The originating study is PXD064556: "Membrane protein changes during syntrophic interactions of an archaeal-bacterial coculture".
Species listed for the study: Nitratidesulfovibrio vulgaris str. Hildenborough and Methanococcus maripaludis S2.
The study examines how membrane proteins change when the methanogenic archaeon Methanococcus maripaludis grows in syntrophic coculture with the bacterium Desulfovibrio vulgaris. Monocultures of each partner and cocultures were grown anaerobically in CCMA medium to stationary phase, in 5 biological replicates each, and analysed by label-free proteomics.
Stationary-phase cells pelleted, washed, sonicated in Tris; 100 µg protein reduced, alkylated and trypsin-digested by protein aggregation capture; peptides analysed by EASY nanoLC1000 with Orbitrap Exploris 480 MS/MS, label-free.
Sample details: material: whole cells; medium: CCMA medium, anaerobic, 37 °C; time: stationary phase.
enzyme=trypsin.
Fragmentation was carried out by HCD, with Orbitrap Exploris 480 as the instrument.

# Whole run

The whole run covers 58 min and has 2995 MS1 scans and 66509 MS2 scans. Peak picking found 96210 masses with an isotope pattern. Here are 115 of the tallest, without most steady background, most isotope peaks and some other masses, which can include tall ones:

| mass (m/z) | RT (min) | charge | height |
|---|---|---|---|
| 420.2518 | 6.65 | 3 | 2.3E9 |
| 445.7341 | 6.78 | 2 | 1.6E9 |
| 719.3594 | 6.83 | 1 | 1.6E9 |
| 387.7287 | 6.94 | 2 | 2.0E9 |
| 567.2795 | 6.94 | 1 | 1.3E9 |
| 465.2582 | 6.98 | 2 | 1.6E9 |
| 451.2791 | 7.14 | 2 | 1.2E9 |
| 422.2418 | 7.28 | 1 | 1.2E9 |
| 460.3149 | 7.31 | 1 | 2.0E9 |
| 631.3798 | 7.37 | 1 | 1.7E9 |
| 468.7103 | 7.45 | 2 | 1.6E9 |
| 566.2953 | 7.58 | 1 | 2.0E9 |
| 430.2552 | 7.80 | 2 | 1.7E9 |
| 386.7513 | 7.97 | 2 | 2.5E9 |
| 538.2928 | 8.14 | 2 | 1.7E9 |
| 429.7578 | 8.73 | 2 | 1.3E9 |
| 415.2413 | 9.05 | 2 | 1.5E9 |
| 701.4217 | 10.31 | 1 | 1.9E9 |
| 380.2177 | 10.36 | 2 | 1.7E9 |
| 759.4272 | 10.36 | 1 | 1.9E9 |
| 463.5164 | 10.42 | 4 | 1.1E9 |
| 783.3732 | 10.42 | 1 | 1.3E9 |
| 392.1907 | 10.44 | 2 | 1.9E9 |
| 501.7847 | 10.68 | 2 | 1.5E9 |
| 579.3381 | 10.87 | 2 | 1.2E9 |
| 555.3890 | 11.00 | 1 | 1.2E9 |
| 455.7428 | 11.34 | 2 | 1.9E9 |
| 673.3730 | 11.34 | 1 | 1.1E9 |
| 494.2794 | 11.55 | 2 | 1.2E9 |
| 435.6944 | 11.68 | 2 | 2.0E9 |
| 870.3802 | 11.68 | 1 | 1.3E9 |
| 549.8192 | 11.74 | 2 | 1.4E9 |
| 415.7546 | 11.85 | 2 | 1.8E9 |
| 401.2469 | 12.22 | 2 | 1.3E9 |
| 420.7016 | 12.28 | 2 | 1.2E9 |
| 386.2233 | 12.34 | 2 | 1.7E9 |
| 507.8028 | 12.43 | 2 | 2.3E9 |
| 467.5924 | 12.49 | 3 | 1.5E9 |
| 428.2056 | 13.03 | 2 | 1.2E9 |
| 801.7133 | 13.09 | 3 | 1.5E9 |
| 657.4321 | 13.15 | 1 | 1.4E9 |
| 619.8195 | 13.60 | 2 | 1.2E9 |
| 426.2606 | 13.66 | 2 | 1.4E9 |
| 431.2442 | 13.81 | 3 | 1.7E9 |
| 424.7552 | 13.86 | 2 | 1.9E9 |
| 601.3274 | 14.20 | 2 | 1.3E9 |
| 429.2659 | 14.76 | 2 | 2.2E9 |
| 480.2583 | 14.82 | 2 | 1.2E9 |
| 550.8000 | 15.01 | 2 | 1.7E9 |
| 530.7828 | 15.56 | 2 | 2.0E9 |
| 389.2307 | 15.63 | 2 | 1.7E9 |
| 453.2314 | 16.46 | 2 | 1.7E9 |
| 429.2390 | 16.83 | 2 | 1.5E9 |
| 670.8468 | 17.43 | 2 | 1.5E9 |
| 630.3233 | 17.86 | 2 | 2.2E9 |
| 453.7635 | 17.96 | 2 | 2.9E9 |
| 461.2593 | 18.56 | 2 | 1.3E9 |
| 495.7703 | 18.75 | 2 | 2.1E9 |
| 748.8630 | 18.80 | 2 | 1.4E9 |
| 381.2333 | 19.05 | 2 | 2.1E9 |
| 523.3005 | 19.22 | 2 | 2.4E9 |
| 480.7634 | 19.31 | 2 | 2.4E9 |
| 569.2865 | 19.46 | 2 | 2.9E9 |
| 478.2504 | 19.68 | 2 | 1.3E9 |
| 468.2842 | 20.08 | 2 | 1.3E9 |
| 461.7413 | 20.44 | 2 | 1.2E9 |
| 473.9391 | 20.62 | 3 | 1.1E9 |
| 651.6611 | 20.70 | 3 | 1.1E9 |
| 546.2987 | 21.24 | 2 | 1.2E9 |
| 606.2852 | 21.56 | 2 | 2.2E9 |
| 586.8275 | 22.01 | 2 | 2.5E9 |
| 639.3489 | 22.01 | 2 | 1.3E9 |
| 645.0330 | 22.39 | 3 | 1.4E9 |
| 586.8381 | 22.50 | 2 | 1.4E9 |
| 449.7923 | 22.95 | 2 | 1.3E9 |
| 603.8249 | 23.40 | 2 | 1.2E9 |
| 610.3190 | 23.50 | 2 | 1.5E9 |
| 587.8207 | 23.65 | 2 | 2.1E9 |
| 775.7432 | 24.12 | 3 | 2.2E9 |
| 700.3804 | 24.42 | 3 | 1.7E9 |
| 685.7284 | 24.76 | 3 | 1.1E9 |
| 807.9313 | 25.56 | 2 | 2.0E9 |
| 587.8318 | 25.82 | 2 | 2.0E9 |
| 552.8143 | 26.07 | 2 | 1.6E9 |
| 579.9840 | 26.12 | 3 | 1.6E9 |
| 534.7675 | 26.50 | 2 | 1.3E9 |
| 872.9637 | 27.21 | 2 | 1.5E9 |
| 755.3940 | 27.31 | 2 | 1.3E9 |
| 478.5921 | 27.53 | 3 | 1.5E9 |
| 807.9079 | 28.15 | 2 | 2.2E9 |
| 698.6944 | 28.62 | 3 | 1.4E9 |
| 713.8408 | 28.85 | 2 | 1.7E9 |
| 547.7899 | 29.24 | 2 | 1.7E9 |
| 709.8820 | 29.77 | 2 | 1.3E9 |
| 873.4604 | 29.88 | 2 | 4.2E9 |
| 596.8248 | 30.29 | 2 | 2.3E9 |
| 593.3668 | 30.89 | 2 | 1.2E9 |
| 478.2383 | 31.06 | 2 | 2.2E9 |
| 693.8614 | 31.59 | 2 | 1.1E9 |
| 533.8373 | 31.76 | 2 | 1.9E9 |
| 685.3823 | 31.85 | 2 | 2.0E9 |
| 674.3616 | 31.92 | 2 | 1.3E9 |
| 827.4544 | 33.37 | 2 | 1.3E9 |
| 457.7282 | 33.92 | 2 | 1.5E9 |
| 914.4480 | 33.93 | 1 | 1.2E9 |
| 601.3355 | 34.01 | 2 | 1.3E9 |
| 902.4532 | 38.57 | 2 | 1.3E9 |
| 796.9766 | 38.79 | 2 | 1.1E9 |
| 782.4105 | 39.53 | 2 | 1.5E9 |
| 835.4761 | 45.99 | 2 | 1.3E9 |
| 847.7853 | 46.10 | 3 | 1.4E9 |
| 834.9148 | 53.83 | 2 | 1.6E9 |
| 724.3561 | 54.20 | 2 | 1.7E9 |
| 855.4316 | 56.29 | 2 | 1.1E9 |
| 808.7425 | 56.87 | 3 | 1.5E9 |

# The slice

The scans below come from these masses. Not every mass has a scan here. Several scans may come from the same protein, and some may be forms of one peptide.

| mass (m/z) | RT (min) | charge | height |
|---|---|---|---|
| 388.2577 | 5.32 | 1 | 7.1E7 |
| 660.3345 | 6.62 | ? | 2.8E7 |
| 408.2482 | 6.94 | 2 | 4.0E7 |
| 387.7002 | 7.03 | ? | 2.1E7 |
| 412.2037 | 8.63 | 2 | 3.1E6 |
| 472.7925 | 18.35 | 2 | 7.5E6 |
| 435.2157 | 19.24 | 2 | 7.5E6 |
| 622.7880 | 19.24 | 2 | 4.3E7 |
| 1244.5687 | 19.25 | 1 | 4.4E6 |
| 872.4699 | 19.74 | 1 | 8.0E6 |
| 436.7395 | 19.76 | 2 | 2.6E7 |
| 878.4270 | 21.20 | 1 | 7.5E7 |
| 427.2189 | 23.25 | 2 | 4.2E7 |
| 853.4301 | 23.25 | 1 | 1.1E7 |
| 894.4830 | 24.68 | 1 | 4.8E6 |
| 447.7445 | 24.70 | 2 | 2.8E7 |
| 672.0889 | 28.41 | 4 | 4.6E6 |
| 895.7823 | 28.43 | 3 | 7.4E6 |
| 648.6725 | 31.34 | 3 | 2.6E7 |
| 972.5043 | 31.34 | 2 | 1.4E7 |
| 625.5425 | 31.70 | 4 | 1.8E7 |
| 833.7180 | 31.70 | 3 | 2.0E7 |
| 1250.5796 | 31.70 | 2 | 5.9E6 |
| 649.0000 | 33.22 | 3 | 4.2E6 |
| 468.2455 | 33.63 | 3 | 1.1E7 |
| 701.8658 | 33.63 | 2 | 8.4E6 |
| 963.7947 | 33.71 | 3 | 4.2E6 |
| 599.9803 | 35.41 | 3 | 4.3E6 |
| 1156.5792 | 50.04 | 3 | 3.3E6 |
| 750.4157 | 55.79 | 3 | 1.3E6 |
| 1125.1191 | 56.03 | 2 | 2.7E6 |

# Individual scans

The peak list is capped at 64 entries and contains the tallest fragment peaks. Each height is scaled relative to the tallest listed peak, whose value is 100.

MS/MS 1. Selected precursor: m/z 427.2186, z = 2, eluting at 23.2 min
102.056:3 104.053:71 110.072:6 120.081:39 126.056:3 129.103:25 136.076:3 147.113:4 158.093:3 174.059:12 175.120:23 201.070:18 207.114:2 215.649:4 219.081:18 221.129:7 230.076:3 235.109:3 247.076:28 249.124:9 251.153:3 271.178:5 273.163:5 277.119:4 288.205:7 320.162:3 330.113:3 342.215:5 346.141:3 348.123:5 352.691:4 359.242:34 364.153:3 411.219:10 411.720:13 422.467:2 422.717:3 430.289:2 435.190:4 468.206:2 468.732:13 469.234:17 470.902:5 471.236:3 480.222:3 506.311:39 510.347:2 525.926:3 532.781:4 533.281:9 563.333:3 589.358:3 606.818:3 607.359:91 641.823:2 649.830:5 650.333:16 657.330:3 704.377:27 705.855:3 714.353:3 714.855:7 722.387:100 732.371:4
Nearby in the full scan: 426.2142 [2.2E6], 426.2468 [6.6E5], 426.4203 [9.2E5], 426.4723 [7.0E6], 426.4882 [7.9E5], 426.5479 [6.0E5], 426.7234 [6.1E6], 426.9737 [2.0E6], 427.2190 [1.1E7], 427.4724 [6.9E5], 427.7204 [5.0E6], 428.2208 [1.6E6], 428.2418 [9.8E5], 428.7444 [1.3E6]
Identified fragments: imm(M) = 104.053 | imm(F) = 120.081 | y1-NH3 = 158.093 | y1 = 175.120 | a2 = 219.081 | TF-CO internal = 221.129 | b2 = 247.076 | TF internal = 249.124 | y2-NH3 = 271.178 | y2 = 288.205 | TFA internal = 320.162 | b3-H2O = 330.113 | y3-NH3 = 342.215 | DTF-H2O internal = 346.141 | b3 = 348.123 | y6-H2O++ = 352.691 | y3 = 359.242 | DTF internal = 364.153 | DTFA internal = 435.190 | y4 = 506.311 | y5 = 607.359 | y6-H2O = 704.377 | y6 = 722.387
Call: MDTFAIR
Estimated confidence: confident, 99%
From: AMP-binding enzyme family protein (DVU_3065, Q726P1, Nitratidesulfovibrio vulgaris)

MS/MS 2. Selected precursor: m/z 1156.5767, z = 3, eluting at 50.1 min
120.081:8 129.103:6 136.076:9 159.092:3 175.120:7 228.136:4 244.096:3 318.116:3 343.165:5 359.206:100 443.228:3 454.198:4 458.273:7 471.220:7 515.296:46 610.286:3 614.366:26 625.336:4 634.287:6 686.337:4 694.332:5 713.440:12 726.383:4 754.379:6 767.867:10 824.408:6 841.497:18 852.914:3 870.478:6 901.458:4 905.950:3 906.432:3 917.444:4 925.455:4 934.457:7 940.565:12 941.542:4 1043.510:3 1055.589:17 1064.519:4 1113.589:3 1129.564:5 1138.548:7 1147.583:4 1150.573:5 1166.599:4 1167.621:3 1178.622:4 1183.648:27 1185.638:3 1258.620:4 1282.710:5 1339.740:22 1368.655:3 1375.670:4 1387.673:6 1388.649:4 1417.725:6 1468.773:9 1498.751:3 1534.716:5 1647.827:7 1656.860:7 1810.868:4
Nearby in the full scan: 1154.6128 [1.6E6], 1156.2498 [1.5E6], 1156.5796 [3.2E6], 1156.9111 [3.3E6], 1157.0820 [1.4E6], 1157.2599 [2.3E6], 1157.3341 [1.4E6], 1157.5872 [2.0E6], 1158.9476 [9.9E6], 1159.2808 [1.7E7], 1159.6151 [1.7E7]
Identified fragments: imm(F) = 120.081 | imm(Y) = 136.076 | y1 = 175.120 | NI internal = 228.136 | b3 = 244.096 | GME internal = 318.116 | VQD internal = 343.165 | y3 = 359.206 | a5 = 443.228 | b5-NH3 = 454.198 | y4 = 458.273 | b5 = 471.220 | y5 = 515.296 | y6 = 614.366 | PREIE internal = 625.336 | b6 = 634.287 | b12++ = 694.332 | y7 = 713.440 | y14-NH3++ = 726.383 | PREIEE internal = 754.379 | b13++ = 767.867 | b14++ = 824.408 | y8 = 841.497 | y17-H2O++ = 901.458 | b15++ = 905.950 | b16-H2O++ = 925.455 | b16++ = 934.457 | y9 = 940.565 | y10 = 1055.589 | b10 = 1129.564 | precursor-NH3+++ = 1150.573 | y11-NH3 = 1166.599 | y11 = 1183.648 | b11 = 1258.620 | y12 = 1282.710 | y13 = 1339.740 | b24-H2O++ = 1368.655 | b12 = 1387.673 | y14 = 1468.773 | y26++ = 1498.751 | b13 = 1534.716 | b14 = 1647.827 | y16 = 1656.860 | b15 = 1810.868
Call: GGENIYPREIEEFLYGMEGVQDVQVVGVPSR via the M+1 peak
Estimated confidence: confident, 99%
From: AMP-binding enzyme family protein (DVU_3065, Q726P1, Nitratidesulfovibrio vulgaris)

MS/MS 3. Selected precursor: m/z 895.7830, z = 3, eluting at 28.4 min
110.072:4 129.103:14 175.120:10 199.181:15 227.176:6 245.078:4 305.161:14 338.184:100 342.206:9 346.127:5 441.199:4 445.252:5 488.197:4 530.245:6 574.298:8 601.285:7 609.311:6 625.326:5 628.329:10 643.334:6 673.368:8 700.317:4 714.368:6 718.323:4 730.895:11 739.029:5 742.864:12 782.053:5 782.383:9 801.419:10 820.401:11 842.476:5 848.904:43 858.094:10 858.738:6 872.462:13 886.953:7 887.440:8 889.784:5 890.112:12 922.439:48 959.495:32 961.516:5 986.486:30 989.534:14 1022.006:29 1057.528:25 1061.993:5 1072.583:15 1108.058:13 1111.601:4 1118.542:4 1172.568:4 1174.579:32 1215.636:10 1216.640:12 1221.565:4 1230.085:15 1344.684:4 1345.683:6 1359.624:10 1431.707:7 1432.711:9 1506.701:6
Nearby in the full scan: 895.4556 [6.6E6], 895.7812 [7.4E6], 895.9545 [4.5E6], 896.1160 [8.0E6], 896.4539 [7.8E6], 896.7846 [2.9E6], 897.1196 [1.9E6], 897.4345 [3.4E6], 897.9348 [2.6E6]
Identified fragments: y1 = 175.120 | a2 = 199.181 | b2 = 227.176 | DE internal = 245.078 | y4++ = 305.161 | y2 = 338.184 | b3 = 342.206 | DET internal = 346.127 | y4 = 609.311 | b6-H2O = 625.326 | y10++ = 628.329 | b6 = 643.334 | b7 = 714.368 | y12++ = 742.864 | y20+++ = 782.053 | y20+++ isotope = 782.383 | y14++ = 848.904 | precursor-H2O+++ = 889.784 | precursor-NH3+++ = 890.112 | y15++ = 922.439 | b9 = 989.534 | y17++ = 1022.006 | y18++ = 1057.528 | y19++ = 1108.058 | y20++ = 1172.568 | b21++ = 1174.579 | y21-NH3++ = 1221.565 | y21++ = 1230.085
Call: ILDETAAKFPDNDAVVYVDRDYR
Estimated confidence: confident, 99%
From: AMP-binding enzyme family protein (DVU_3065, Q726P1, Nitratidesulfovibrio vulgaris)

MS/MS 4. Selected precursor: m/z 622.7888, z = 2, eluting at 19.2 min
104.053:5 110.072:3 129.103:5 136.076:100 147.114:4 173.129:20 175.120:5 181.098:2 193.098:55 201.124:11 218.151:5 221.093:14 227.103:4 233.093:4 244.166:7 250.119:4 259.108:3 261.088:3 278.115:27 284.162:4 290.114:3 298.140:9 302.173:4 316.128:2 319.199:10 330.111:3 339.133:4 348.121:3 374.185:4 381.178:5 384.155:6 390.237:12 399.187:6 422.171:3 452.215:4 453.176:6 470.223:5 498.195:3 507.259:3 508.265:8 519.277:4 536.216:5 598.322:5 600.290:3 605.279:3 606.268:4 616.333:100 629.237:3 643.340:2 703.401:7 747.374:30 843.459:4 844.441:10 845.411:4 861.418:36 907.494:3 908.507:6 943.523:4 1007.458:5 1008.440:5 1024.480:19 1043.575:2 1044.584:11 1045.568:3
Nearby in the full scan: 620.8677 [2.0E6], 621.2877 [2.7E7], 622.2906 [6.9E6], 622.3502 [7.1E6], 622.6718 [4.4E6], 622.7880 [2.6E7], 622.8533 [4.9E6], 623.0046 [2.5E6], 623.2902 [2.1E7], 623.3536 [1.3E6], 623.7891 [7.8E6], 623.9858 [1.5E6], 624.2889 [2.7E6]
Identified fragments: imm(M) = 104.053 | y1-H2O = 129.103 | imm(Y) = 136.076 | y1 = 147.114 | a2 = 193.098 | y2-NH3 = 201.124 | y2 = 218.151 | b2 = 221.093 | PE internal = 227.103 | YN-CO internal = 250.119 | YN internal = 278.115 | PEA internal = 298.140 | y3-NH3 = 302.173 | y3 = 319.199 | b3 = 384.155 | y4 = 390.237 | PEAT internal = 399.187 | PEATA internal = 470.223 | b4 = 498.195 | y5 = 519.277 | y6-H2O = 598.322 | y6 = 616.333 | b5 = 629.237 | y7 = 747.374 | y8 = 861.418 | y9-NH3 = 1007.458 | y9 = 1024.480
Call: GYYNMPEATAK
Estimated confidence: confident, 99%
From: AMP-binding enzyme family protein (DVU_3065, Q726P1, Nitratidesulfovibrio vulgaris)

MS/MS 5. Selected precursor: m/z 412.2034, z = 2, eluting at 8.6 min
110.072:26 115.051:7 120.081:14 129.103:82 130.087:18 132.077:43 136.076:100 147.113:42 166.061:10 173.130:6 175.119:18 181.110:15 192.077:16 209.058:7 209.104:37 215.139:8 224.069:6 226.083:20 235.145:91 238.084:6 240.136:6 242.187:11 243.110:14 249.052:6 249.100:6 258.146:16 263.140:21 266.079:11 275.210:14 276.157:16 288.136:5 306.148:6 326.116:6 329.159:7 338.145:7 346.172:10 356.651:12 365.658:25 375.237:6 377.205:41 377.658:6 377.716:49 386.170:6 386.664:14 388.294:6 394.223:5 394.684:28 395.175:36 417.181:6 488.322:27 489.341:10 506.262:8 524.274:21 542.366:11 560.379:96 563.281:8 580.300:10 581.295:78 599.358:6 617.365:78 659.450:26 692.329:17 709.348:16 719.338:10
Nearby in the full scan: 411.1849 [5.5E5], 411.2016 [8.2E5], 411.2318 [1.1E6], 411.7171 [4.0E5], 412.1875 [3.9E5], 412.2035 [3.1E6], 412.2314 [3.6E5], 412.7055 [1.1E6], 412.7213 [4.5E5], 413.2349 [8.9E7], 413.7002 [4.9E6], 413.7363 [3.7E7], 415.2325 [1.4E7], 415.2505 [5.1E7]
Identified fragments: imm(F) = 120.081 | y1-H2O = 129.103 | y1-NH3 = 130.087 | y1 = 147.113 | b2-NH3 = 226.083 | b2 = 243.110 | y2-H2O = 258.146 | y2 = 276.157 | GFT-H2O internal = 288.136 | GFT internal = 306.148 | y6-H2O++ = 346.172 | y3 = 377.205 | y4-H2O = 506.262 | y4 = 524.274 | y5-H2O = 563.281 | y5 = 581.295 | y6-NH3 = 692.329 | y6 = 709.348
Call: NQGFTEK
Estimated confidence: confident, 99%
From: AMP-binding enzyme family protein (DVU_3065, Q726P1, Nitratidesulfovibrio vulgaris)
Probable co-eluting peptide: YVATLKK/2 at m/z 411.76, with b2 = 263.140 | y2 = 275.210 | y3 = 388.294 | y4 = 489.341 | y5 = 560.379 | y6 = 659.450

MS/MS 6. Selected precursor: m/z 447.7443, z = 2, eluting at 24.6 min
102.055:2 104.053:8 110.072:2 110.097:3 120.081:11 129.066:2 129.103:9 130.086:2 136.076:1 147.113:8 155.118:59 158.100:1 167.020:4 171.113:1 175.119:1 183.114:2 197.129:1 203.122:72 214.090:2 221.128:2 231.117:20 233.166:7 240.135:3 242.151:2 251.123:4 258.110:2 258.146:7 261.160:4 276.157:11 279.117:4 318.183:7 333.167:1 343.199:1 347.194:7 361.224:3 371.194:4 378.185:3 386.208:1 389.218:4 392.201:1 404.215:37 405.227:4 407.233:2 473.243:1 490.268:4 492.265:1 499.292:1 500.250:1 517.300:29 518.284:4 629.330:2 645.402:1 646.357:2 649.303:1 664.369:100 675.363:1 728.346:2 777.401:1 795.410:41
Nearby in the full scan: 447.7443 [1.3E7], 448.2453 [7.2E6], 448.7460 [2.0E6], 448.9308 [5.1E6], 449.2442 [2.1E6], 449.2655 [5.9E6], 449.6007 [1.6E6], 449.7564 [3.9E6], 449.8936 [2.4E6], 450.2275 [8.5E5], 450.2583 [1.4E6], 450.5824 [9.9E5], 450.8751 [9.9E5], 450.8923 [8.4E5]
Identified fragments: imm(E) = 102.055 | imm(M) = 104.053 | imm(F) = 120.081 | GA internal = 129.066 | y1-H2O = 129.103 | y1-NH3 = 130.086 | y1 = 147.113 | LG internal = 171.113 | a2 = 203.122 | b2 = 231.117 | FL-CO internal = 233.166 | LGA internal = 242.151 | MF-CO internal = 251.123 | GAE internal = 258.110 | y2-H2O = 258.146 | FL internal = 261.160 | y2 = 276.157 | MF internal = 279.117 | FLG internal = 318.183 | y3 = 347.194 | LGAE internal = 371.194 | b3 = 378.185 | y4-H2O = 386.208 | FLGA internal = 389.218 | MFL internal = 392.201 | y4 = 404.215 | y5-H2O = 499.292 | y5 = 517.300 | y6-H2O = 646.357 | y6 = 664.369 | y7-H2O = 777.401 | y7 = 795.410
Call: VMFLGAEK
Estimated confidence: confident, 99%
From: AMP-binding enzyme family protein (DVU_3065, Q726P1, Nitratidesulfovibrio vulgaris)

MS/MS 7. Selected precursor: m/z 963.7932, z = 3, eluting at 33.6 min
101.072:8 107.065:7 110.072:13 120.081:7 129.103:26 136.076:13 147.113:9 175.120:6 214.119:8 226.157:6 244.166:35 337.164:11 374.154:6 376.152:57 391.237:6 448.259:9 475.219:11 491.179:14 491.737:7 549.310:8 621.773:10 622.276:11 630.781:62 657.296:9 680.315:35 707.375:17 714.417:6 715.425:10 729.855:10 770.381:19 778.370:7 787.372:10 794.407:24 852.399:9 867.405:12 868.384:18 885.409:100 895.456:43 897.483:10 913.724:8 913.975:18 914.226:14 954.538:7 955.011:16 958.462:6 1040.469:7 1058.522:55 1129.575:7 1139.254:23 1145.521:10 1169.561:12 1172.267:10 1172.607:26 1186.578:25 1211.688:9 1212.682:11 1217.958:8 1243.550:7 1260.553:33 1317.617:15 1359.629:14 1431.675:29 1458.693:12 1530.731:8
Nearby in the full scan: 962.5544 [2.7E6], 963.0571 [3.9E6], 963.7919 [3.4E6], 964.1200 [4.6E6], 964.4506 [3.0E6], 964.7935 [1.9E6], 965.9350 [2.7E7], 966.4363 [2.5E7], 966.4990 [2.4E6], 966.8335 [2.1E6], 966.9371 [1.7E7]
Identified fragments: a1 = 101.072 | imm(F) = 120.081 | y1-H2O = 129.103 | imm(Y) = 136.076 | y1 = 147.113 | VN internal = 214.119 | y2-H2O = 226.157 | y2 = 244.166 | NMQ internal = 374.154 | DPY internal = 376.152 | y3 = 391.237 | y4 = 448.259 | PYDV internal = 475.219 | DPYD internal = 491.179 | b8++ = 491.737 | y5 = 549.310 | b10-H2O++ = 621.773 | b10-H2O++ isotope = 622.276 | b10++ = 630.781 | b5 = 657.296 | b11++ = 680.315 | y7 = 707.375 | b12++ = 729.855 | b6 = 770.381 | y8 = 794.407 | b14++ = 852.399 | b7-H2O = 867.405 | b7-NH3 = 868.384 | b7 = 885.409 | y9 = 895.456 | y10 = 1058.522 | b9 = 1145.521 | y11-NH3 = 1169.561 | y11 = 1186.578 | b10 = 1260.553 | y12 = 1317.617 | b11 = 1359.629 | y13 = 1431.675 | b12 = 1458.693 | y14 = 1530.731
Call: QRQDELDPYDVVNMQYTSGTTGFPK
Estimated confidence: confident, 99%
From: AMP-binding enzyme family protein (DVU_3065, Q726P1, Nitratidesulfovibrio vulgaris)

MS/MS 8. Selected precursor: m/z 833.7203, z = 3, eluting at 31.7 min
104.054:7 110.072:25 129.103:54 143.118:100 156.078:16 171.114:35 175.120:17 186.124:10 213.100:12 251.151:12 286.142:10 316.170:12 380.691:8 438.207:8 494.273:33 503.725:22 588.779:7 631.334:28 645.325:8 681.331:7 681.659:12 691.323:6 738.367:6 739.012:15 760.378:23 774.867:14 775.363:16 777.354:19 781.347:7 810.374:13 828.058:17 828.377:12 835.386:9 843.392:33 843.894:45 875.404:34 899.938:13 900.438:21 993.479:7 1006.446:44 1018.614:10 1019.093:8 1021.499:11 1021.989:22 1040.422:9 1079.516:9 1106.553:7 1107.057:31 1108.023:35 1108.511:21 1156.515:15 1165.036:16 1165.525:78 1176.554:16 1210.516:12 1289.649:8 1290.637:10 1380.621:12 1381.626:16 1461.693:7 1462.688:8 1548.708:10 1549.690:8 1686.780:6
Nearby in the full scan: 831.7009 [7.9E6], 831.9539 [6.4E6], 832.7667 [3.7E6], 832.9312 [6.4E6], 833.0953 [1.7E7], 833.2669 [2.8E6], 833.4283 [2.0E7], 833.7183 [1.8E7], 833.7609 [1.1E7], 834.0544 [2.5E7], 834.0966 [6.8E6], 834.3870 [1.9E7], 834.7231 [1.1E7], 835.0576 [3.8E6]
Identified fragments: imm(M) = 104.054 | imm(H) = 110.072 | a2 = 143.118 | b2 = 171.114 | y1 = 175.120 | LH internal = 251.151 | b3 = 286.142 | y5++ = 316.170 | y6++ = 380.691 | y7++ = 438.207 | y4 = 494.273 | y8++ = 503.725 | y10++ = 588.779 | y5 = 631.334 | y11++ = 645.325 | y6 = 760.378 | y14++ = 774.867 | y14++ isotope = 775.363 | y15++ = 843.392 | y15++ isotope = 843.894 | y7 = 875.404 | y16++ = 899.938 | y16++ isotope = 900.438 | y8 = 1006.446 | y18++ = 1021.499 | y21-NH3++ = 1156.515 | y21++ = 1165.036 | y10 = 1176.554 | b12 = 1210.516 | y11 = 1289.649 | b14 = 1380.621 | b14 isotope = 1381.626 | y13 = 1461.693 | y13 isotope = 1462.688 | y14 = 1548.708
Call: AVDGDGWLHSGDLGIMDEHGYVR
Estimated confidence: confident, 99%
From: AMP-binding enzyme family protein (DVU_3065, Q726P1, Nitratidesulfovibrio vulgaris)

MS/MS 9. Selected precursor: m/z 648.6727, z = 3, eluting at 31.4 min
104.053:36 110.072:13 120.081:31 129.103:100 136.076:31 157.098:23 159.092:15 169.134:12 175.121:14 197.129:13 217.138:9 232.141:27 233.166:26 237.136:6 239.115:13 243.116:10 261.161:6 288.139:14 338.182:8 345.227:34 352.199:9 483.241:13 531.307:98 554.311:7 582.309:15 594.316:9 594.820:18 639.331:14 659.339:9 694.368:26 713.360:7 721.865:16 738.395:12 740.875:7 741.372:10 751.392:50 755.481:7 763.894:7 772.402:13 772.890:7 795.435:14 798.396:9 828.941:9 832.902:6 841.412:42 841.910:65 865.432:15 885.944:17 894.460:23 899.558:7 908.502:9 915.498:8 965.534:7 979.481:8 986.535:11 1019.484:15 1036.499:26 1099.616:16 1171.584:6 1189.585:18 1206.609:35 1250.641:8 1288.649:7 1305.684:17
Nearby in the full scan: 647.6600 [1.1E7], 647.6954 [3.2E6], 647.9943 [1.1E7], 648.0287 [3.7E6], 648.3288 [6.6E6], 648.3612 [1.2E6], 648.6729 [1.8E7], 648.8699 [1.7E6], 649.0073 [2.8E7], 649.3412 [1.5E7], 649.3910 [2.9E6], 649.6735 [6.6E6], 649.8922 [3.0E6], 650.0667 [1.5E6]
Identified fragments: imm(M) = 104.053 | imm(H) = 110.072 | a2 = 129.103 | imm(Y) = 136.076 | b2 = 157.098 | imm(W) = 159.092 | y1 = 175.121 | y2 = 232.141 | HV internal = 237.136 | TH internal = 239.115 | b3 = 288.139 | THV internal = 338.182 | y3 = 345.227 | LTH internal = 352.199 | MLTH internal = 483.241 | y4 = 531.307 | b6 = 639.331 | y5 = 694.368 | y13-NH3++ = 713.360 | y13++ = 721.865 | b7 = 738.395 | y6 = 751.392 | y14++ = 772.402 | y15++ = 828.941 | y7 = 865.432 | y16-NH3++ = 885.944 | y16++ = 894.460 | b9 = 908.502 | b10 = 965.534 | y8 = 979.481 | y9-NH3 = 1019.484 | y9 = 1036.499 | y11-NH3 = 1189.585 | y11 = 1206.609 | b13 = 1250.641 | y12-NH3 = 1288.649 | y12 = 1305.684
Call: GVMLTHVGIGNNGYWIGR
Estimated confidence: confident, 99%
From: AMP-binding enzyme family protein (DVU_3065, Q726P1, Nitratidesulfovibrio vulgaris)

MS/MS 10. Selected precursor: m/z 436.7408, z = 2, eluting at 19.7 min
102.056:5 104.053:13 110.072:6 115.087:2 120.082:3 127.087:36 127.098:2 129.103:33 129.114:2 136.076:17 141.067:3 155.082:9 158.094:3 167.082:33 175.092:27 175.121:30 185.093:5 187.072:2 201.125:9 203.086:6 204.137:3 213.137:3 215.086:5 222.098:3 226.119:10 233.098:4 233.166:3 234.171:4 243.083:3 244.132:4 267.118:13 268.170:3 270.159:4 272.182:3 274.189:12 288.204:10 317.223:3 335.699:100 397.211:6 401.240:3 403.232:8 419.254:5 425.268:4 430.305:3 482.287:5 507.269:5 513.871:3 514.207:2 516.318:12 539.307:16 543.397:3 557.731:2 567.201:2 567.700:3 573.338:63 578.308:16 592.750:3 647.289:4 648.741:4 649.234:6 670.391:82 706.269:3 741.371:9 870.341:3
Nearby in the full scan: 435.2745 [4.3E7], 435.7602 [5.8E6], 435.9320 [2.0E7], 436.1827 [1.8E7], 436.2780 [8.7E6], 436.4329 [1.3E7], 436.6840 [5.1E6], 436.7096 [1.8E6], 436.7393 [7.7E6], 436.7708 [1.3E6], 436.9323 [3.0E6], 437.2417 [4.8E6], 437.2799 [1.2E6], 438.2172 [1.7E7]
Identified fragments: imm(E) = 102.056 | imm(M) = 104.053 | PG-CO internal = 127.087 | imm(R) = 129.114 | PG internal = 155.082 | y1-NH3 = 158.094 | a2 = 175.092 | y1 = 175.121 | b2 = 203.086 | PGI internal = 268.170 | y2 = 274.189 | y6++ = 335.699 | PGIE internal = 397.211 | y3 = 403.232 | y4 = 516.318 | y5 = 573.338 | y6 = 670.391
Call: AMPGIEVR
Estimated confidence: confident, 99%
From: AMP-binding enzyme family protein (DVU_3065, Q726P1, Nitratidesulfovibrio vulgaris)

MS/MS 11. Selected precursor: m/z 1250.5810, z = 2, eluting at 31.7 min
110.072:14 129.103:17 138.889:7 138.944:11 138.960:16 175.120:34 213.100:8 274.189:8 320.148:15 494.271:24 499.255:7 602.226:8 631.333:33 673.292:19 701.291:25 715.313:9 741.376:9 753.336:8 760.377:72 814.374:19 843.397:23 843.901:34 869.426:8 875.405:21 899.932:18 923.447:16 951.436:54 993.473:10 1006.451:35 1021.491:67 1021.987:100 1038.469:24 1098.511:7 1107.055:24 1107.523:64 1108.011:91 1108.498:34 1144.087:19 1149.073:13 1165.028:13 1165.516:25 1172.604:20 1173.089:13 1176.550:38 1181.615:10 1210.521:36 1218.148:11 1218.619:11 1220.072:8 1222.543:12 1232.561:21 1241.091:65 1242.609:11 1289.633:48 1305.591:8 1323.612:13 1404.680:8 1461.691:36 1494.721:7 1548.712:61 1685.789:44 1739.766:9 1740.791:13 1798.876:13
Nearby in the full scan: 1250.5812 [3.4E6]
Identified fragments: imm(H) = 110.072 | y1 = 175.120 | y2 = 274.189 | y4 = 494.271 | y5 = 631.333 | b7 = 701.291 | y6 = 760.377 | b8 = 814.374 | y15++ = 843.397 | y15++ isotope = 843.901 | y7 = 875.405 | y16++ = 899.932 | a9 = 923.447 | b9 = 951.436 | y8 = 1006.451 | y18++ = 1021.491 | y18++ isotope = 1021.987 | b10 = 1038.469 | y20-H2O++ = 1098.511 | y20++ = 1107.523 | y21++ = 1165.028 | y10 = 1176.550 | b12 = 1210.521 | precursor-H2O++ = 1241.091 | y11 = 1289.633 | b13-H2O = 1305.591 | b13 = 1323.612 | y12 = 1404.680 | y13 = 1461.691 | y14 = 1548.712 | y15 = 1685.789 | b17 = 1739.766 | y16 = 1798.876
Call: AVDGDGWLHSGDLGIMDEHGYVR via the M+1 peak
Estimated confidence: confident, 99%
From: AMP-binding enzyme family protein (DVU_3065, Q726P1, Nitratidesulfovibrio vulgaris)

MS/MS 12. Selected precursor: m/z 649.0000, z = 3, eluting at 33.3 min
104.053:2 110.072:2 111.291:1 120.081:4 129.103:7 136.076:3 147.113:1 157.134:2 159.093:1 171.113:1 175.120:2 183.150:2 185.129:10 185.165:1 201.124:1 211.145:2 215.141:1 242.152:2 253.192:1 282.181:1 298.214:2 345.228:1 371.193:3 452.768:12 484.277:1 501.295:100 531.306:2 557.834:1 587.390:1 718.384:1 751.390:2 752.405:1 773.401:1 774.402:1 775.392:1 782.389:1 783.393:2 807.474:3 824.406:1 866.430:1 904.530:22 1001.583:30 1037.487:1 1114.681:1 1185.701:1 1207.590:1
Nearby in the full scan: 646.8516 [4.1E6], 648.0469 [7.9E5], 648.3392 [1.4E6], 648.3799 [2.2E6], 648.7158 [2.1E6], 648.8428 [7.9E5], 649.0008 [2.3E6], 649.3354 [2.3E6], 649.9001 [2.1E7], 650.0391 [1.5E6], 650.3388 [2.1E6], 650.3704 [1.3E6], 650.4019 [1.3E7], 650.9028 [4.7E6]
Relative to scan 9, the neutral mass is about 0.98 Da heavier. The peaks in common include that scan's y1, y3, y4 and y6. Shifted by that mass: that scan's y7 to 866.430, y9 to 1037.487, y11 to 1207.590.
Identified fragments: imm(M) = 104.053 | imm(H) = 110.072 | a2 = 129.103 | imm(Y) = 136.076 | imm(W) = 159.093 | y1 = 175.120 | y3 = 345.228 | y4 = 531.306 | y6 = 751.390 | y7 = 866.430 | y9 = 1037.487 | y11 = 1207.590
Call: GVMLTHVGIGNN[Deamidated]GYWIGR
Estimated confidence: fairly confident, 85%
From: AMP-binding enzyme family protein (DVU_3065, Q726P1, Nitratidesulfovibrio vulgaris)

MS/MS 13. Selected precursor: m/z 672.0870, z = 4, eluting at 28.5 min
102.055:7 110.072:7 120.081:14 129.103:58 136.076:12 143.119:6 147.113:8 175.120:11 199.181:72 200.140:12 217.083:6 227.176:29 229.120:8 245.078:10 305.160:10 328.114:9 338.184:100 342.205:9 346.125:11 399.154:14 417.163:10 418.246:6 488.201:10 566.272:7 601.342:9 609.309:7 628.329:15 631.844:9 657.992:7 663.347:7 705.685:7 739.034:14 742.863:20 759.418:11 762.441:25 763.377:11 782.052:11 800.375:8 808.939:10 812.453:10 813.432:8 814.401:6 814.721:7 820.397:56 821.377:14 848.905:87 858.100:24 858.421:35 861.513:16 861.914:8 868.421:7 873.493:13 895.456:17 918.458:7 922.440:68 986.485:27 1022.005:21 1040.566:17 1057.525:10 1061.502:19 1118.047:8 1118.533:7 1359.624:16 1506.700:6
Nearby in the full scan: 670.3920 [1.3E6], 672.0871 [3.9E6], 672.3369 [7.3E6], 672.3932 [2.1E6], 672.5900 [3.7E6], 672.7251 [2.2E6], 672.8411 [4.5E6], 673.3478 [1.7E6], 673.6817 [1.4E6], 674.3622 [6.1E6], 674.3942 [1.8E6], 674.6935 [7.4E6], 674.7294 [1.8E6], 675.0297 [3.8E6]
The same neutral mass as scan 3, in a different charge state and at about the same time. Recurring here: scan 3's y4++, y10++, y12++, y14++, y15++, y17++, y18++ and y20+++.
Identified fragments: imm(E) = 102.055 | imm(F) = 120.081 | imm(Y) = 136.076 | y1 = 175.120 | a2 = 199.181 | AK internal = 200.140 | DE-CO internal = 217.083 | b2 = 227.176 | LD internal = 229.120 | DE internal = 245.078 | y4++ = 305.160 | DET-H2O internal = 328.114 | y2 = 338.184 | b3 = 342.205 | DET internal = 346.125 | DETA internal = 417.163 | AAKF internal = 418.246 | y14+++ = 566.272 | y4 = 609.309 | y10++ = 628.329 | y16+++ = 657.992 | y19+++ = 739.034 | y12++ = 742.863 | y20+++ = 782.052 | y13++ = 800.375 | y21+++ = 820.397 | y14++ = 848.905 | y15++ = 922.440 | y17++ = 1022.005 | y18++ = 1057.525
Call: ILDETAAKFPDNDAVVYVDRDYR
Estimated confidence: confident, 99%
From: AMP-binding enzyme family protein (DVU_3065, Q726P1, Nitratidesulfovibrio vulgaris)

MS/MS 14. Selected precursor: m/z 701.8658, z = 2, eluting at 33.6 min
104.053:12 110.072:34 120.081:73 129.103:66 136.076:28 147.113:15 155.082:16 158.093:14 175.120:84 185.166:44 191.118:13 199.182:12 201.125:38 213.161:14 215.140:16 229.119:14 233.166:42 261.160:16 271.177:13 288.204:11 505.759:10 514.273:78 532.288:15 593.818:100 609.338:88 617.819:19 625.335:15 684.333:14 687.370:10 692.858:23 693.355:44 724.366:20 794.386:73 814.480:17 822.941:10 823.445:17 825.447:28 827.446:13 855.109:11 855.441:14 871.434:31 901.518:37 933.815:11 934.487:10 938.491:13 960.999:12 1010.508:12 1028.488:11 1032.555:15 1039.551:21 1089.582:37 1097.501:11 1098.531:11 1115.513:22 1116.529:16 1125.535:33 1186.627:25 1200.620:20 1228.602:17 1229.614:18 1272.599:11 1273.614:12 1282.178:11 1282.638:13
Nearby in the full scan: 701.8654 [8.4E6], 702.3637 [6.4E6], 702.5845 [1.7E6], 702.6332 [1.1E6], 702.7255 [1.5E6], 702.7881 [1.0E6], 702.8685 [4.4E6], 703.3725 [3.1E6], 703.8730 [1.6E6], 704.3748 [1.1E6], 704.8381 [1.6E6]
Identified fragments: imm(F) = 120.081 | y1-NH3 = 158.093 | y1 = 175.120 | SL internal = 201.125 | a2 = 233.166 | b2 = 261.160 | y2-NH3 = 271.177 | y2 = 288.204 | y8-NH3++ = 505.759 | y8++ = 514.273 | b4 = 532.288 | y5 = 609.338 | precursor-H2O++ = 692.858 | precursor-NH3++ = 693.355 | y6 = 724.366 | b6 = 794.386 | y7 = 871.434 | y8-NH3 = 1010.508 | b8 = 1028.488 | b9-H2O = 1097.501 | b9 = 1115.513 | y9-NH3 = 1125.535 | b10 = 1228.602 | b10 isotope = 1229.614 | y10-NH3 = 1272.599
Call: LFDRFDFSSLR
Estimated confidence: confident, 99%
From: AMP-binding enzyme family protein (DVU_3065, Q726P1, Nitratidesulfovibrio vulgaris)

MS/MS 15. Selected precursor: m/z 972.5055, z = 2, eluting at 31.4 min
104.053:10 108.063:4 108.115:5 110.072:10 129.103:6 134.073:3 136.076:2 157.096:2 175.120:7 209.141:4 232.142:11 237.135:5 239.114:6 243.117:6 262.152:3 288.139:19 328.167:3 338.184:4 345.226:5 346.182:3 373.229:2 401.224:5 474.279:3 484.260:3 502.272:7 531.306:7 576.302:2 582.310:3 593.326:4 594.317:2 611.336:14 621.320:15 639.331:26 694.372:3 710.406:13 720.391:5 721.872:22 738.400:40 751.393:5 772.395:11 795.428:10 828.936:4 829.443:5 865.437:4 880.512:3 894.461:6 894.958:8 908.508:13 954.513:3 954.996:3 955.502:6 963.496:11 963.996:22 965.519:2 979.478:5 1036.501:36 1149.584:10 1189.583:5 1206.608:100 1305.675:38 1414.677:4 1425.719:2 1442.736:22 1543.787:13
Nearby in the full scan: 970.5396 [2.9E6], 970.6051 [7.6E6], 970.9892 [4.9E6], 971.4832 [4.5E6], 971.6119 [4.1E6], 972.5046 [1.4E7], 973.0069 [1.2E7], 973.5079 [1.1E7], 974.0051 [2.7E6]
The same neutral mass as scan 9, at another charge and at about the same time. Recurring here: scan 9's y8, y9, y11, y12, y13++, y14++, y15++ and y16++.
Identified fragments: imm(M) = 104.053 | imm(H) = 110.072 | a2 = 129.103 | imm(Y) = 136.076 | b2 = 157.096 | y1 = 175.120 | HV-CO internal = 209.141 | y2 = 232.142 | HV internal = 237.135 | TH internal = 239.114 | b3 = 288.139 | THV internal = 338.184 | y3 = 345.226 | MLT internal = 346.182 | a4 = 373.229 | b4 = 401.224 | a5 = 474.279 | b5-H2O = 484.260 | b5 = 502.272 | y4 = 531.306 | a6 = 611.336 | b6-H2O = 621.320 | b6 = 639.331 | y5 = 694.372 | a7 = 710.406 | b7-H2O = 720.391 | y13++ = 721.872 | b7 = 738.400 | y6 = 751.393 | y14++ = 772.395 | b8 = 795.428 | y15++ = 828.936 | y15++ isotope = 829.443 | y7 = 865.437 | a9 = 880.512 | y16++ = 894.461 | y16++ isotope = 894.958 | b9 = 908.508 | precursor-H2O++ = 963.496 | precursor-NH3++ = 963.996 | y8 = 979.478 | y9 = 1036.501 | y10 = 1149.584 | y11-NH3 = 1189.583 | y11 = 1206.608 | y12 = 1305.675 | y13-NH3 = 1425.719 | y13 = 1442.736 | y14 = 1543.787
Call: GVMLTHVGIGNNGYWIGR
Estimated confidence: confident, 99%
From: AMP-binding enzyme family protein (DVU_3065, Q726P1, Nitratidesulfovibrio vulgaris)

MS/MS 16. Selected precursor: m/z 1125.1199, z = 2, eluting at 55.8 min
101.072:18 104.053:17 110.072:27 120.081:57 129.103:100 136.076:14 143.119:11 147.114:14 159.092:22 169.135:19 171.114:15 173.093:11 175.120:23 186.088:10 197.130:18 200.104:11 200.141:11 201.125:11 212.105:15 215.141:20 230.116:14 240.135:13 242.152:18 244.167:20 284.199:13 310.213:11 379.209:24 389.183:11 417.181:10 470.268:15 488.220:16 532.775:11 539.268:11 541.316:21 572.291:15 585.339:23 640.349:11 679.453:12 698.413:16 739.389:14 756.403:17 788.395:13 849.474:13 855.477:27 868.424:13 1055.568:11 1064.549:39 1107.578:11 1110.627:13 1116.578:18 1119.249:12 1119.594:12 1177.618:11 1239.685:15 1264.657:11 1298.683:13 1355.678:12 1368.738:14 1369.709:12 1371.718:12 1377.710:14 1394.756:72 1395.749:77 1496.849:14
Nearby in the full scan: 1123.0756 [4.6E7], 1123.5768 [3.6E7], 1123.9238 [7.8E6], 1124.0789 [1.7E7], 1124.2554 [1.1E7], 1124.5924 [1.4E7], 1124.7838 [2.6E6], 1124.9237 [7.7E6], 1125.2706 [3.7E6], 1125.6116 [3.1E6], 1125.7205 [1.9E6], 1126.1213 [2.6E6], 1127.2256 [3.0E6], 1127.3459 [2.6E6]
Identified fragments: imm(Q) = 101.072 | imm(F) = 120.081 | y1-H2O = 129.103 | imm(Y) = 136.076 | a2 = 143.119 | y1 = 147.114 | imm(W) = 159.092 | b2 = 171.114 | y2-H2O = 200.141 | y2-NH3 = 201.125 | b3 = 284.199 | b5 = 541.316 | y11-H2O++ = 640.349 | b7 = 756.403 | b8 = 855.477 | y12 = 1394.756 | y12 isotope = 1395.749
Call: VALWATNVPYWVALQFATAK
Estimated confidence: fairly confident, 90%
From: AMP-binding enzyme family protein (DVU_3065, Q726P1, Nitratidesulfovibrio vulgaris)

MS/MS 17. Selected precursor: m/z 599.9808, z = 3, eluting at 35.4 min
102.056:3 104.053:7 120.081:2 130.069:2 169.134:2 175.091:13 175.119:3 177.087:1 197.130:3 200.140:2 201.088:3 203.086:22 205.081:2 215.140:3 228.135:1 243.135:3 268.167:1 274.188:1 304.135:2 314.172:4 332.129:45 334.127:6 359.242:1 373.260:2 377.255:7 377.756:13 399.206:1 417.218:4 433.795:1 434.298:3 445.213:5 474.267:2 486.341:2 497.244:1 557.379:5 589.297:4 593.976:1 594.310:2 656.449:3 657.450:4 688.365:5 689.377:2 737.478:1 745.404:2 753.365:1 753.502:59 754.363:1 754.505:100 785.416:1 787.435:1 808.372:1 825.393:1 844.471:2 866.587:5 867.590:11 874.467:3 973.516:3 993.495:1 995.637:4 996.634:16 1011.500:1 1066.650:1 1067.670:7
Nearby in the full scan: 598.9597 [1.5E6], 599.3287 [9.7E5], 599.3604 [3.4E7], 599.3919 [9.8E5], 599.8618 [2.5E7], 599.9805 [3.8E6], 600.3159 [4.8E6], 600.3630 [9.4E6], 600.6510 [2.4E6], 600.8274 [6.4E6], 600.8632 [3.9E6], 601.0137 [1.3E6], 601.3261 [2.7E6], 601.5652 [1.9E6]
Identified fragments: imm(E) = 102.056 | imm(F) = 120.081 | y1 = 175.119 | y3 = 359.242 | y4 = 474.267 | b8-H2O++ = 497.244 | y5 = 589.297 | precursor-H2O+++ = 593.976 | precursor-H2O+++ isotope = 594.310 | y6 = 688.365 | y7 = 787.435 | b6-NH3 = 808.372 | b6 = 825.393 | y8 = 874.467 | b8 = 1011.500
Call: QTYREFVSVVDDLAR
Estimated confidence: fairly confident, 90%
From: AMP-binding enzyme family protein (DVU_3065, Q726P1, Nitratidesulfovibrio vulgaris)

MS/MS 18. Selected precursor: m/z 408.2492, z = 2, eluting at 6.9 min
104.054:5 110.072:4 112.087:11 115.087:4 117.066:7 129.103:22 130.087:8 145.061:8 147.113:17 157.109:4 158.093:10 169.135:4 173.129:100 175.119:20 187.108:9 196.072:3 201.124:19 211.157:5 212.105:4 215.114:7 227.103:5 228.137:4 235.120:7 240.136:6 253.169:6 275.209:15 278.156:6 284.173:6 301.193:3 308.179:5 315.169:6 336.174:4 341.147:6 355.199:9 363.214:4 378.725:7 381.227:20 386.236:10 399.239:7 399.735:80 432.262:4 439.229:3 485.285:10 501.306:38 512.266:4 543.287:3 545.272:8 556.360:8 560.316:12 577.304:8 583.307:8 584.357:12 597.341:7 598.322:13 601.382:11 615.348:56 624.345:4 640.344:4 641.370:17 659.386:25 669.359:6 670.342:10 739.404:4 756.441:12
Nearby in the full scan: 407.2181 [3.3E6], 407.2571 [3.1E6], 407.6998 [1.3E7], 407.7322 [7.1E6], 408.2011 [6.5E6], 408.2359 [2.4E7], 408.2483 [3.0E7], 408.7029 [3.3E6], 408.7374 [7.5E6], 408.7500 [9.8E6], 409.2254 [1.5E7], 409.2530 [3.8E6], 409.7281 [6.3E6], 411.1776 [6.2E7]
Identified fragments: imm(R-NH3) = 112.087 | y1-H2O = 157.109 | y1-NH3 = 158.093 | y1 = 175.119 | y2-NH3 = 215.114 | precursor-H2O++ = 399.239 | precursor-NH3++ = 399.735 | y4 = 432.262 | b4 = 485.285 | y5-NH3 = 543.287 | a5 = 556.360 | y5 = 560.316 | b5 = 584.357 | b6-NH3 = 624.345 | b6 = 641.370 | y6 = 659.386
Call: RVQTVGR
Estimated confidence: confident, 99%
From: AMP-binding enzyme family protein (DVU_3065, Q726P1, Nitratidesulfovibrio vulgaris)

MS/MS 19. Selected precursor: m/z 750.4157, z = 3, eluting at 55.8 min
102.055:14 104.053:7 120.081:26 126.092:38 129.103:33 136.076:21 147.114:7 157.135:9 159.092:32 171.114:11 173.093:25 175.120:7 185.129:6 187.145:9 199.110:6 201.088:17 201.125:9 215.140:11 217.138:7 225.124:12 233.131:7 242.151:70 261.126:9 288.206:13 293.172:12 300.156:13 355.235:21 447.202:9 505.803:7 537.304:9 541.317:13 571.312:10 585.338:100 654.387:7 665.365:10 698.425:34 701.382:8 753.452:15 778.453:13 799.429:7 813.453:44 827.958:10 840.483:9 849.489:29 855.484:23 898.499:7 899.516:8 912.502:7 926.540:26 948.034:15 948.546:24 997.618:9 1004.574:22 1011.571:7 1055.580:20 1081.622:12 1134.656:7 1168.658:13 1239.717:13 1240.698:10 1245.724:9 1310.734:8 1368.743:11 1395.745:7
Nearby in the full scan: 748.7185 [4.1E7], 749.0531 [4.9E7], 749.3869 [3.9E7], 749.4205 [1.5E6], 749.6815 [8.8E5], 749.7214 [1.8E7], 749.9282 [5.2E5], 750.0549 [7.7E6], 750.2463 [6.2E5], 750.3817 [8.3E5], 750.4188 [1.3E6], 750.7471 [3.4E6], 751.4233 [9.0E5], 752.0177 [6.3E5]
The same neutral mass as scan 16, in a different charge state and at about the same time. The peaks in common include scan 16's b2, b5, b8 and y1.
Identified fragments: imm(F) = 120.081 | y1-H2O = 129.103 | imm(Y) = 136.076 | y1 = 147.114 | imm(W) = 159.092 | b2 = 171.114 | y2-NH3 = 201.125 | y5 = 537.304 | b5 = 541.317 | y6 = 665.365 | y7 = 778.453 | y8 = 849.489 | b8 = 855.484 | y9 = 948.546 | y10 = 1134.656
Call: VALWATNVPYWVALQFATAK
Estimated confidence: fairly confident, 90%
From: AMP-binding enzyme family protein (DVU_3065, Q726P1, Nitratidesulfovibrio vulgaris)

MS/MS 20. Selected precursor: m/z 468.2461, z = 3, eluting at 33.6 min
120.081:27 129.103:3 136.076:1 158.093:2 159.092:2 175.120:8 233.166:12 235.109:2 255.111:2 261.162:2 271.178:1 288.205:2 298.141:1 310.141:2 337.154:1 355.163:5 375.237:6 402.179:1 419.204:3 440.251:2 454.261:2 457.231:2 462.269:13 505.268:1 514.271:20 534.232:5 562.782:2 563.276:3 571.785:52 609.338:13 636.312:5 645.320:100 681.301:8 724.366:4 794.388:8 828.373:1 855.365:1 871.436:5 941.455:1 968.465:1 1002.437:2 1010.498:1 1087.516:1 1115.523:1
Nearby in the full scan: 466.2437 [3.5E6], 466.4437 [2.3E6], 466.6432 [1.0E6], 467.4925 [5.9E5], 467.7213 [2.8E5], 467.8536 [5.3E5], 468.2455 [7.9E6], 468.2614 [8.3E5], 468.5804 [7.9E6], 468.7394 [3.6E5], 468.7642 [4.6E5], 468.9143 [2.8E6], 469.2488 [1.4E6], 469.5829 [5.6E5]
The same neutral mass as scan 14, at another charge and at about the same time. Shared peaks include that scan's b6, b9, y1, y2, y5, y6, y7 and y8++.
Identified fragments: imm(F) = 120.081 | y1-NH3 = 158.093 | y1 = 175.120 | a2 = 233.166 | FS internal = 235.109 | b2 = 261.162 | y2-NH3 = 271.178 | y2 = 288.205 | y3 = 375.237 | FDR internal = 419.204 | y4 = 462.269 | y8-H2O++ = 505.268 | y8++ = 514.271 | DRFD internal = 534.232 | y9-H2O++ = 562.782 | y9-NH3++ = 563.276 | y9++ = 571.785 | y5 = 609.338 | y10-H2O++ = 636.312 | y10++ = 645.320 | y6 = 724.366 | b6 = 794.388 | y7 = 871.436 | b7 = 941.455 | b9 = 1115.523
Call: LFDRFDFSSLR
Estimated confidence: confident, 99%
From: AMP-binding enzyme family protein (DVU_3065, Q726P1, Nitratidesulfovibrio vulgaris)

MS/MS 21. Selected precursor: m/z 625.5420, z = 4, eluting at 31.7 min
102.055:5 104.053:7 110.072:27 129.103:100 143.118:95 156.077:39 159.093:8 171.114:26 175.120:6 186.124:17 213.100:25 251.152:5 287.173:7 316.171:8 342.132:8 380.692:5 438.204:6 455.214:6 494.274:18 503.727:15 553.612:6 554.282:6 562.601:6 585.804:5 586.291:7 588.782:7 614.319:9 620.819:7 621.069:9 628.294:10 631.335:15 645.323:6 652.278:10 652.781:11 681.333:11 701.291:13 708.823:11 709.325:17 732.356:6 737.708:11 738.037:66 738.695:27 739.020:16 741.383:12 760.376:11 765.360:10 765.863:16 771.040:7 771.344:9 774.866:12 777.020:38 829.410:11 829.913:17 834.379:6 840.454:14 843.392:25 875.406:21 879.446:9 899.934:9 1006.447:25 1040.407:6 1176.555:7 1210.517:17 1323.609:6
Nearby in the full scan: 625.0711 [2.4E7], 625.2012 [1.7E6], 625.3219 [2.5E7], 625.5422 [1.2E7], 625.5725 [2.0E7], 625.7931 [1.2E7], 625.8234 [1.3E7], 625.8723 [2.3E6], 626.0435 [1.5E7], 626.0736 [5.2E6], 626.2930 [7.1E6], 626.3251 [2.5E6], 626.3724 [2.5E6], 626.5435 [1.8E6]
The same neutral mass as scan 8, in a different charge state and at about the same time. The peaks in common include that scan's y8, y8++, y10, y10++, y11++, y14++, y15++ and y16++.
Identified fragments: imm(E) = 102.055 | imm(M) = 104.053 | imm(H) = 110.072 | a2 = 143.118 | imm(W) = 159.093 | b2 = 171.114 | y1 = 175.120 | LH internal = 251.152 | y5++ = 316.171 | y6++ = 380.692 | y7++ = 438.204 | y4 = 494.274 | y8++ = 503.727 | y15+++ = 562.601 | y10++ = 588.782 | y5 = 631.335 | y11++ = 645.323 | y18+++ = 681.333 | b7 = 701.291 | y6 = 760.376 | y14-H2O++ = 765.863 | y14++ = 774.866 | y21+++ = 777.020 | y15++ = 843.392 | y7 = 875.406 | y16++ = 899.934 | y8 = 1006.447 | y10 = 1176.555 | b12 = 1210.517 | b13 = 1323.609
Call: AVDGDGWLHSGDLGIMDEHGYVR
Estimated confidence: confident, 99%
From: AMP-binding enzyme family protein (DVU_3065, Q726P1, Nitratidesulfovibrio vulgaris)
Probable co-eluting peptide: TGKPDEIVKILSEEEKDEMIGH/4 at m/z 625.07, with y1 = 156.077 | y2 = 213.100 | b3 = 287.173 | b6 = 628.294 | b7 = 741.383 | b8 = 840.454

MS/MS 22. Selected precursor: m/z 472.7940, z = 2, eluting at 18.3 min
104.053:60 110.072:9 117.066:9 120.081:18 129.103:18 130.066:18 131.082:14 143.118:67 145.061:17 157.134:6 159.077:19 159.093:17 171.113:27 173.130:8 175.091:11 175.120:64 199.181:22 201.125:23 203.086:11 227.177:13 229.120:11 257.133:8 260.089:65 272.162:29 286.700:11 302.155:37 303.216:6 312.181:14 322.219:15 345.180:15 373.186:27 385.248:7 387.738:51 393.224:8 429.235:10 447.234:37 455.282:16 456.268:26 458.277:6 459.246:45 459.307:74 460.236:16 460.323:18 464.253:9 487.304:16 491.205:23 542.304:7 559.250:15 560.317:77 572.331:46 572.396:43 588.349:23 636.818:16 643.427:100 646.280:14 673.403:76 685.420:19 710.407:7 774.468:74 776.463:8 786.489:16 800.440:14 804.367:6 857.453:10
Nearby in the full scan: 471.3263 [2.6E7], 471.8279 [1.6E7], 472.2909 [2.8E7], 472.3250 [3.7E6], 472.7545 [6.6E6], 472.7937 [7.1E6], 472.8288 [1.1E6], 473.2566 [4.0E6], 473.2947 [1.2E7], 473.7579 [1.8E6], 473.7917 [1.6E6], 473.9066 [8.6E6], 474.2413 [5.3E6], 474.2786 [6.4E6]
Identified fragments: imm(M) = 104.053 | a2 = 143.118 | b2 = 171.113 | MA-CO internal = 175.091 | y1 = 175.120 | MA internal = 203.086 | y5++ = 286.700 | b3 = 302.155 | y2 = 303.216 | y6++ = 322.219 | y7++ = 387.738 | y4 = 459.307 | y5 = 572.396 | y6 = 643.427 | y7 = 774.468
Call: GLMALGVKR
Estimated confidence: confident, 99%
From: AMP-binding enzyme family protein (DVU_3065, Q726P1, Nitratidesulfovibrio vulgaris)
Probable co-eluting peptide: SGDILFHR/2 at m/z 472.75, with b2 = 145.061 | b3 = 260.089 | y2 = 312.181 | y3 = 459.246 | y4 = 572.331 | y5 = 685.420 | y6 = 800.440

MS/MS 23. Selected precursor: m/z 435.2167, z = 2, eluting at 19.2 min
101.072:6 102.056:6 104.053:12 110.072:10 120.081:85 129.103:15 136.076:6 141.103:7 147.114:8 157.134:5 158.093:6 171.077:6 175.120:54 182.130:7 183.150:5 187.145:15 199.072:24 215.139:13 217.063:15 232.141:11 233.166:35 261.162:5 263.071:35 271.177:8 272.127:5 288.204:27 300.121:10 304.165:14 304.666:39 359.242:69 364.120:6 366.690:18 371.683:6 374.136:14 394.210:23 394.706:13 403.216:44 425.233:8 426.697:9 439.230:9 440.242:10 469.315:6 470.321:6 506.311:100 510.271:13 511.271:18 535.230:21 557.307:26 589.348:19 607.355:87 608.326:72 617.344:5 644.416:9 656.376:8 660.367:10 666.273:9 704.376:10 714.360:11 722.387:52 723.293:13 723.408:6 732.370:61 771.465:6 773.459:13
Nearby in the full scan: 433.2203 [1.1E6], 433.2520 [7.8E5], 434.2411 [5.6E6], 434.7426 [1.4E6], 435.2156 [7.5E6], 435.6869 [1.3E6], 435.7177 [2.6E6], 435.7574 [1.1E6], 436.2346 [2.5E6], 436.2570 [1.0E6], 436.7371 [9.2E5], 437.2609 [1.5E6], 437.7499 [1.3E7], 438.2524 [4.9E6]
Relative to scan 1, the neutral mass is about 16.00 Da heavier. The peaks in common include scan 1's y1, y2, y3, y4, y5 and y6. Moved by the same mass: that scan's b2 to 263.071, b3 to 364.120.
Identified fragments: imm(M) = 104.053 | imm(F) = 120.081 | y1-NH3 = 158.093 | y1 = 175.120 | b2-CH4SO = 199.072 | b2 = 263.071 | y2-NH3 = 271.177 | y2 = 288.204 | b3-CH4SO = 300.121 | y3 = 359.242 | b3 = 364.120 | precursor-CH4SO++ = 403.216 | precursor-NH3++ = 426.697 | y4 = 506.311 | y5-H2O = 589.348 | y5 = 607.355 | y6-H2O = 704.376 | y6 = 722.387
Call: M[Oxidation]DTFAIR
Estimated confidence: confident, 99%
From: AMP-binding enzyme family protein (DVU_3065, Q726P1, Nitratidesulfovibrio vulgaris)

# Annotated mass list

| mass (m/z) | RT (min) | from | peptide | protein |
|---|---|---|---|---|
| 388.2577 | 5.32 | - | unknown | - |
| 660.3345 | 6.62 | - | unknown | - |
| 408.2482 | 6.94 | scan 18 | RVQTVGR | AMP-binding enzyme family protein (Q726P1) |
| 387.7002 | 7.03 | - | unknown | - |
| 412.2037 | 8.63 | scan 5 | NQGFTEK | AMP-binding enzyme family protein (Q726P1) |
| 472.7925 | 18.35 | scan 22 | GLMALGVKR | AMP-binding enzyme family protein (Q726P1) |
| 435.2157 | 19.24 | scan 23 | M[Oxidation]DTFAIR | AMP-binding enzyme family protein (Q726P1) |
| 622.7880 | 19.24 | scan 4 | GYYNMPEATAK | AMP-binding enzyme family protein (Q726P1) |
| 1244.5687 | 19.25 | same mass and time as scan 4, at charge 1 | GYYNMPEATAK | AMP-binding enzyme family protein (Q726P1) |
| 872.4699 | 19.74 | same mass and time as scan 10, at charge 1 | AMPGIEVR | AMP-binding enzyme family protein (Q726P1) |
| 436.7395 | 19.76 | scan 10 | AMPGIEVR | AMP-binding enzyme family protein (Q726P1) |
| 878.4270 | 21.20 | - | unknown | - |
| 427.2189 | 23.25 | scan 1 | MDTFAIR | AMP-binding enzyme family protein (Q726P1) |
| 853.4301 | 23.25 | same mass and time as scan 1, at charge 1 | MDTFAIR | AMP-binding enzyme family protein (Q726P1) |
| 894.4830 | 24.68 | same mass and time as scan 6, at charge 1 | VMFLGAEK | AMP-binding enzyme family protein (Q726P1) |
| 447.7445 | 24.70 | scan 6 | VMFLGAEK | AMP-binding enzyme family protein (Q726P1) |
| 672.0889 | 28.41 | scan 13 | ILDETAAKFPDNDAVVYVDRDYR | AMP-binding enzyme family protein (Q726P1) |
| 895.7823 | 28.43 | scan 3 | ILDETAAKFPDNDAVVYVDRDYR | AMP-binding enzyme family protein (Q726P1) |
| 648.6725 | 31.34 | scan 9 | GVMLTHVGIGNNGYWIGR | AMP-binding enzyme family protein (Q726P1) |
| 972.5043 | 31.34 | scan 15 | GVMLTHVGIGNNGYWIGR | AMP-binding enzyme family protein (Q726P1) |
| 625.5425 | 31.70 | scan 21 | AVDGDGWLHSGDLGIMDEHGYVR | AMP-binding enzyme family protein (Q726P1) |
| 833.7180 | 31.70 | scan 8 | AVDGDGWLHSGDLGIMDEHGYVR | AMP-binding enzyme family protein (Q726P1) |
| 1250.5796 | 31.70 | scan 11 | AVDGDGWLHSGDLGIMDEHGYVR via the M+1 peak | AMP-binding enzyme family protein (Q726P1) |
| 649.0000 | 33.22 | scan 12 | GVMLTHVGIGNN[Deamidated]GYWIGR | AMP-binding enzyme family protein (Q726P1) |
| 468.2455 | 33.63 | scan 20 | LFDRFDFSSLR | AMP-binding enzyme family protein (Q726P1) |
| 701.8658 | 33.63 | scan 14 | LFDRFDFSSLR | AMP-binding enzyme family protein (Q726P1) |
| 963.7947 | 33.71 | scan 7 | QRQDELDPYDVVNMQYTSGTTGFPK | AMP-binding enzyme family protein (Q726P1) |
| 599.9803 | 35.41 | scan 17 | QTYREFVSVVDDLAR | AMP-binding enzyme family protein (Q726P1) |
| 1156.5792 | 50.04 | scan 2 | GGENIYPREIEEFLYGMEGVQDVQVVGVPSR via the M+1 peak | AMP-binding enzyme family protein (Q726P1) |
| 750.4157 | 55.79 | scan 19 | VALWATNVPYWVALQFATAK | AMP-binding enzyme family protein (Q726P1) |
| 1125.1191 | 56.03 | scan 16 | VALWATNVPYWVALQFATAK | AMP-binding enzyme family protein (Q726P1) |

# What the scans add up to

- Scans 1, 2, 3, 4, 5, 6, 7, 8, 9, 10, 11, 12, 13, 14, 15, 16, 17, 18, 19, 20, 21, 22 and 23: 15 peptides of AMP-binding enzyme family protein (DVU_3065, Q726P1, Nitratidesulfovibrio vulgaris). These scans cover residues 1-7, 14-60, 64-83, 153-160, 184-233, 300-310, 361-375, 403-436 and 448-478 of its 550 residues.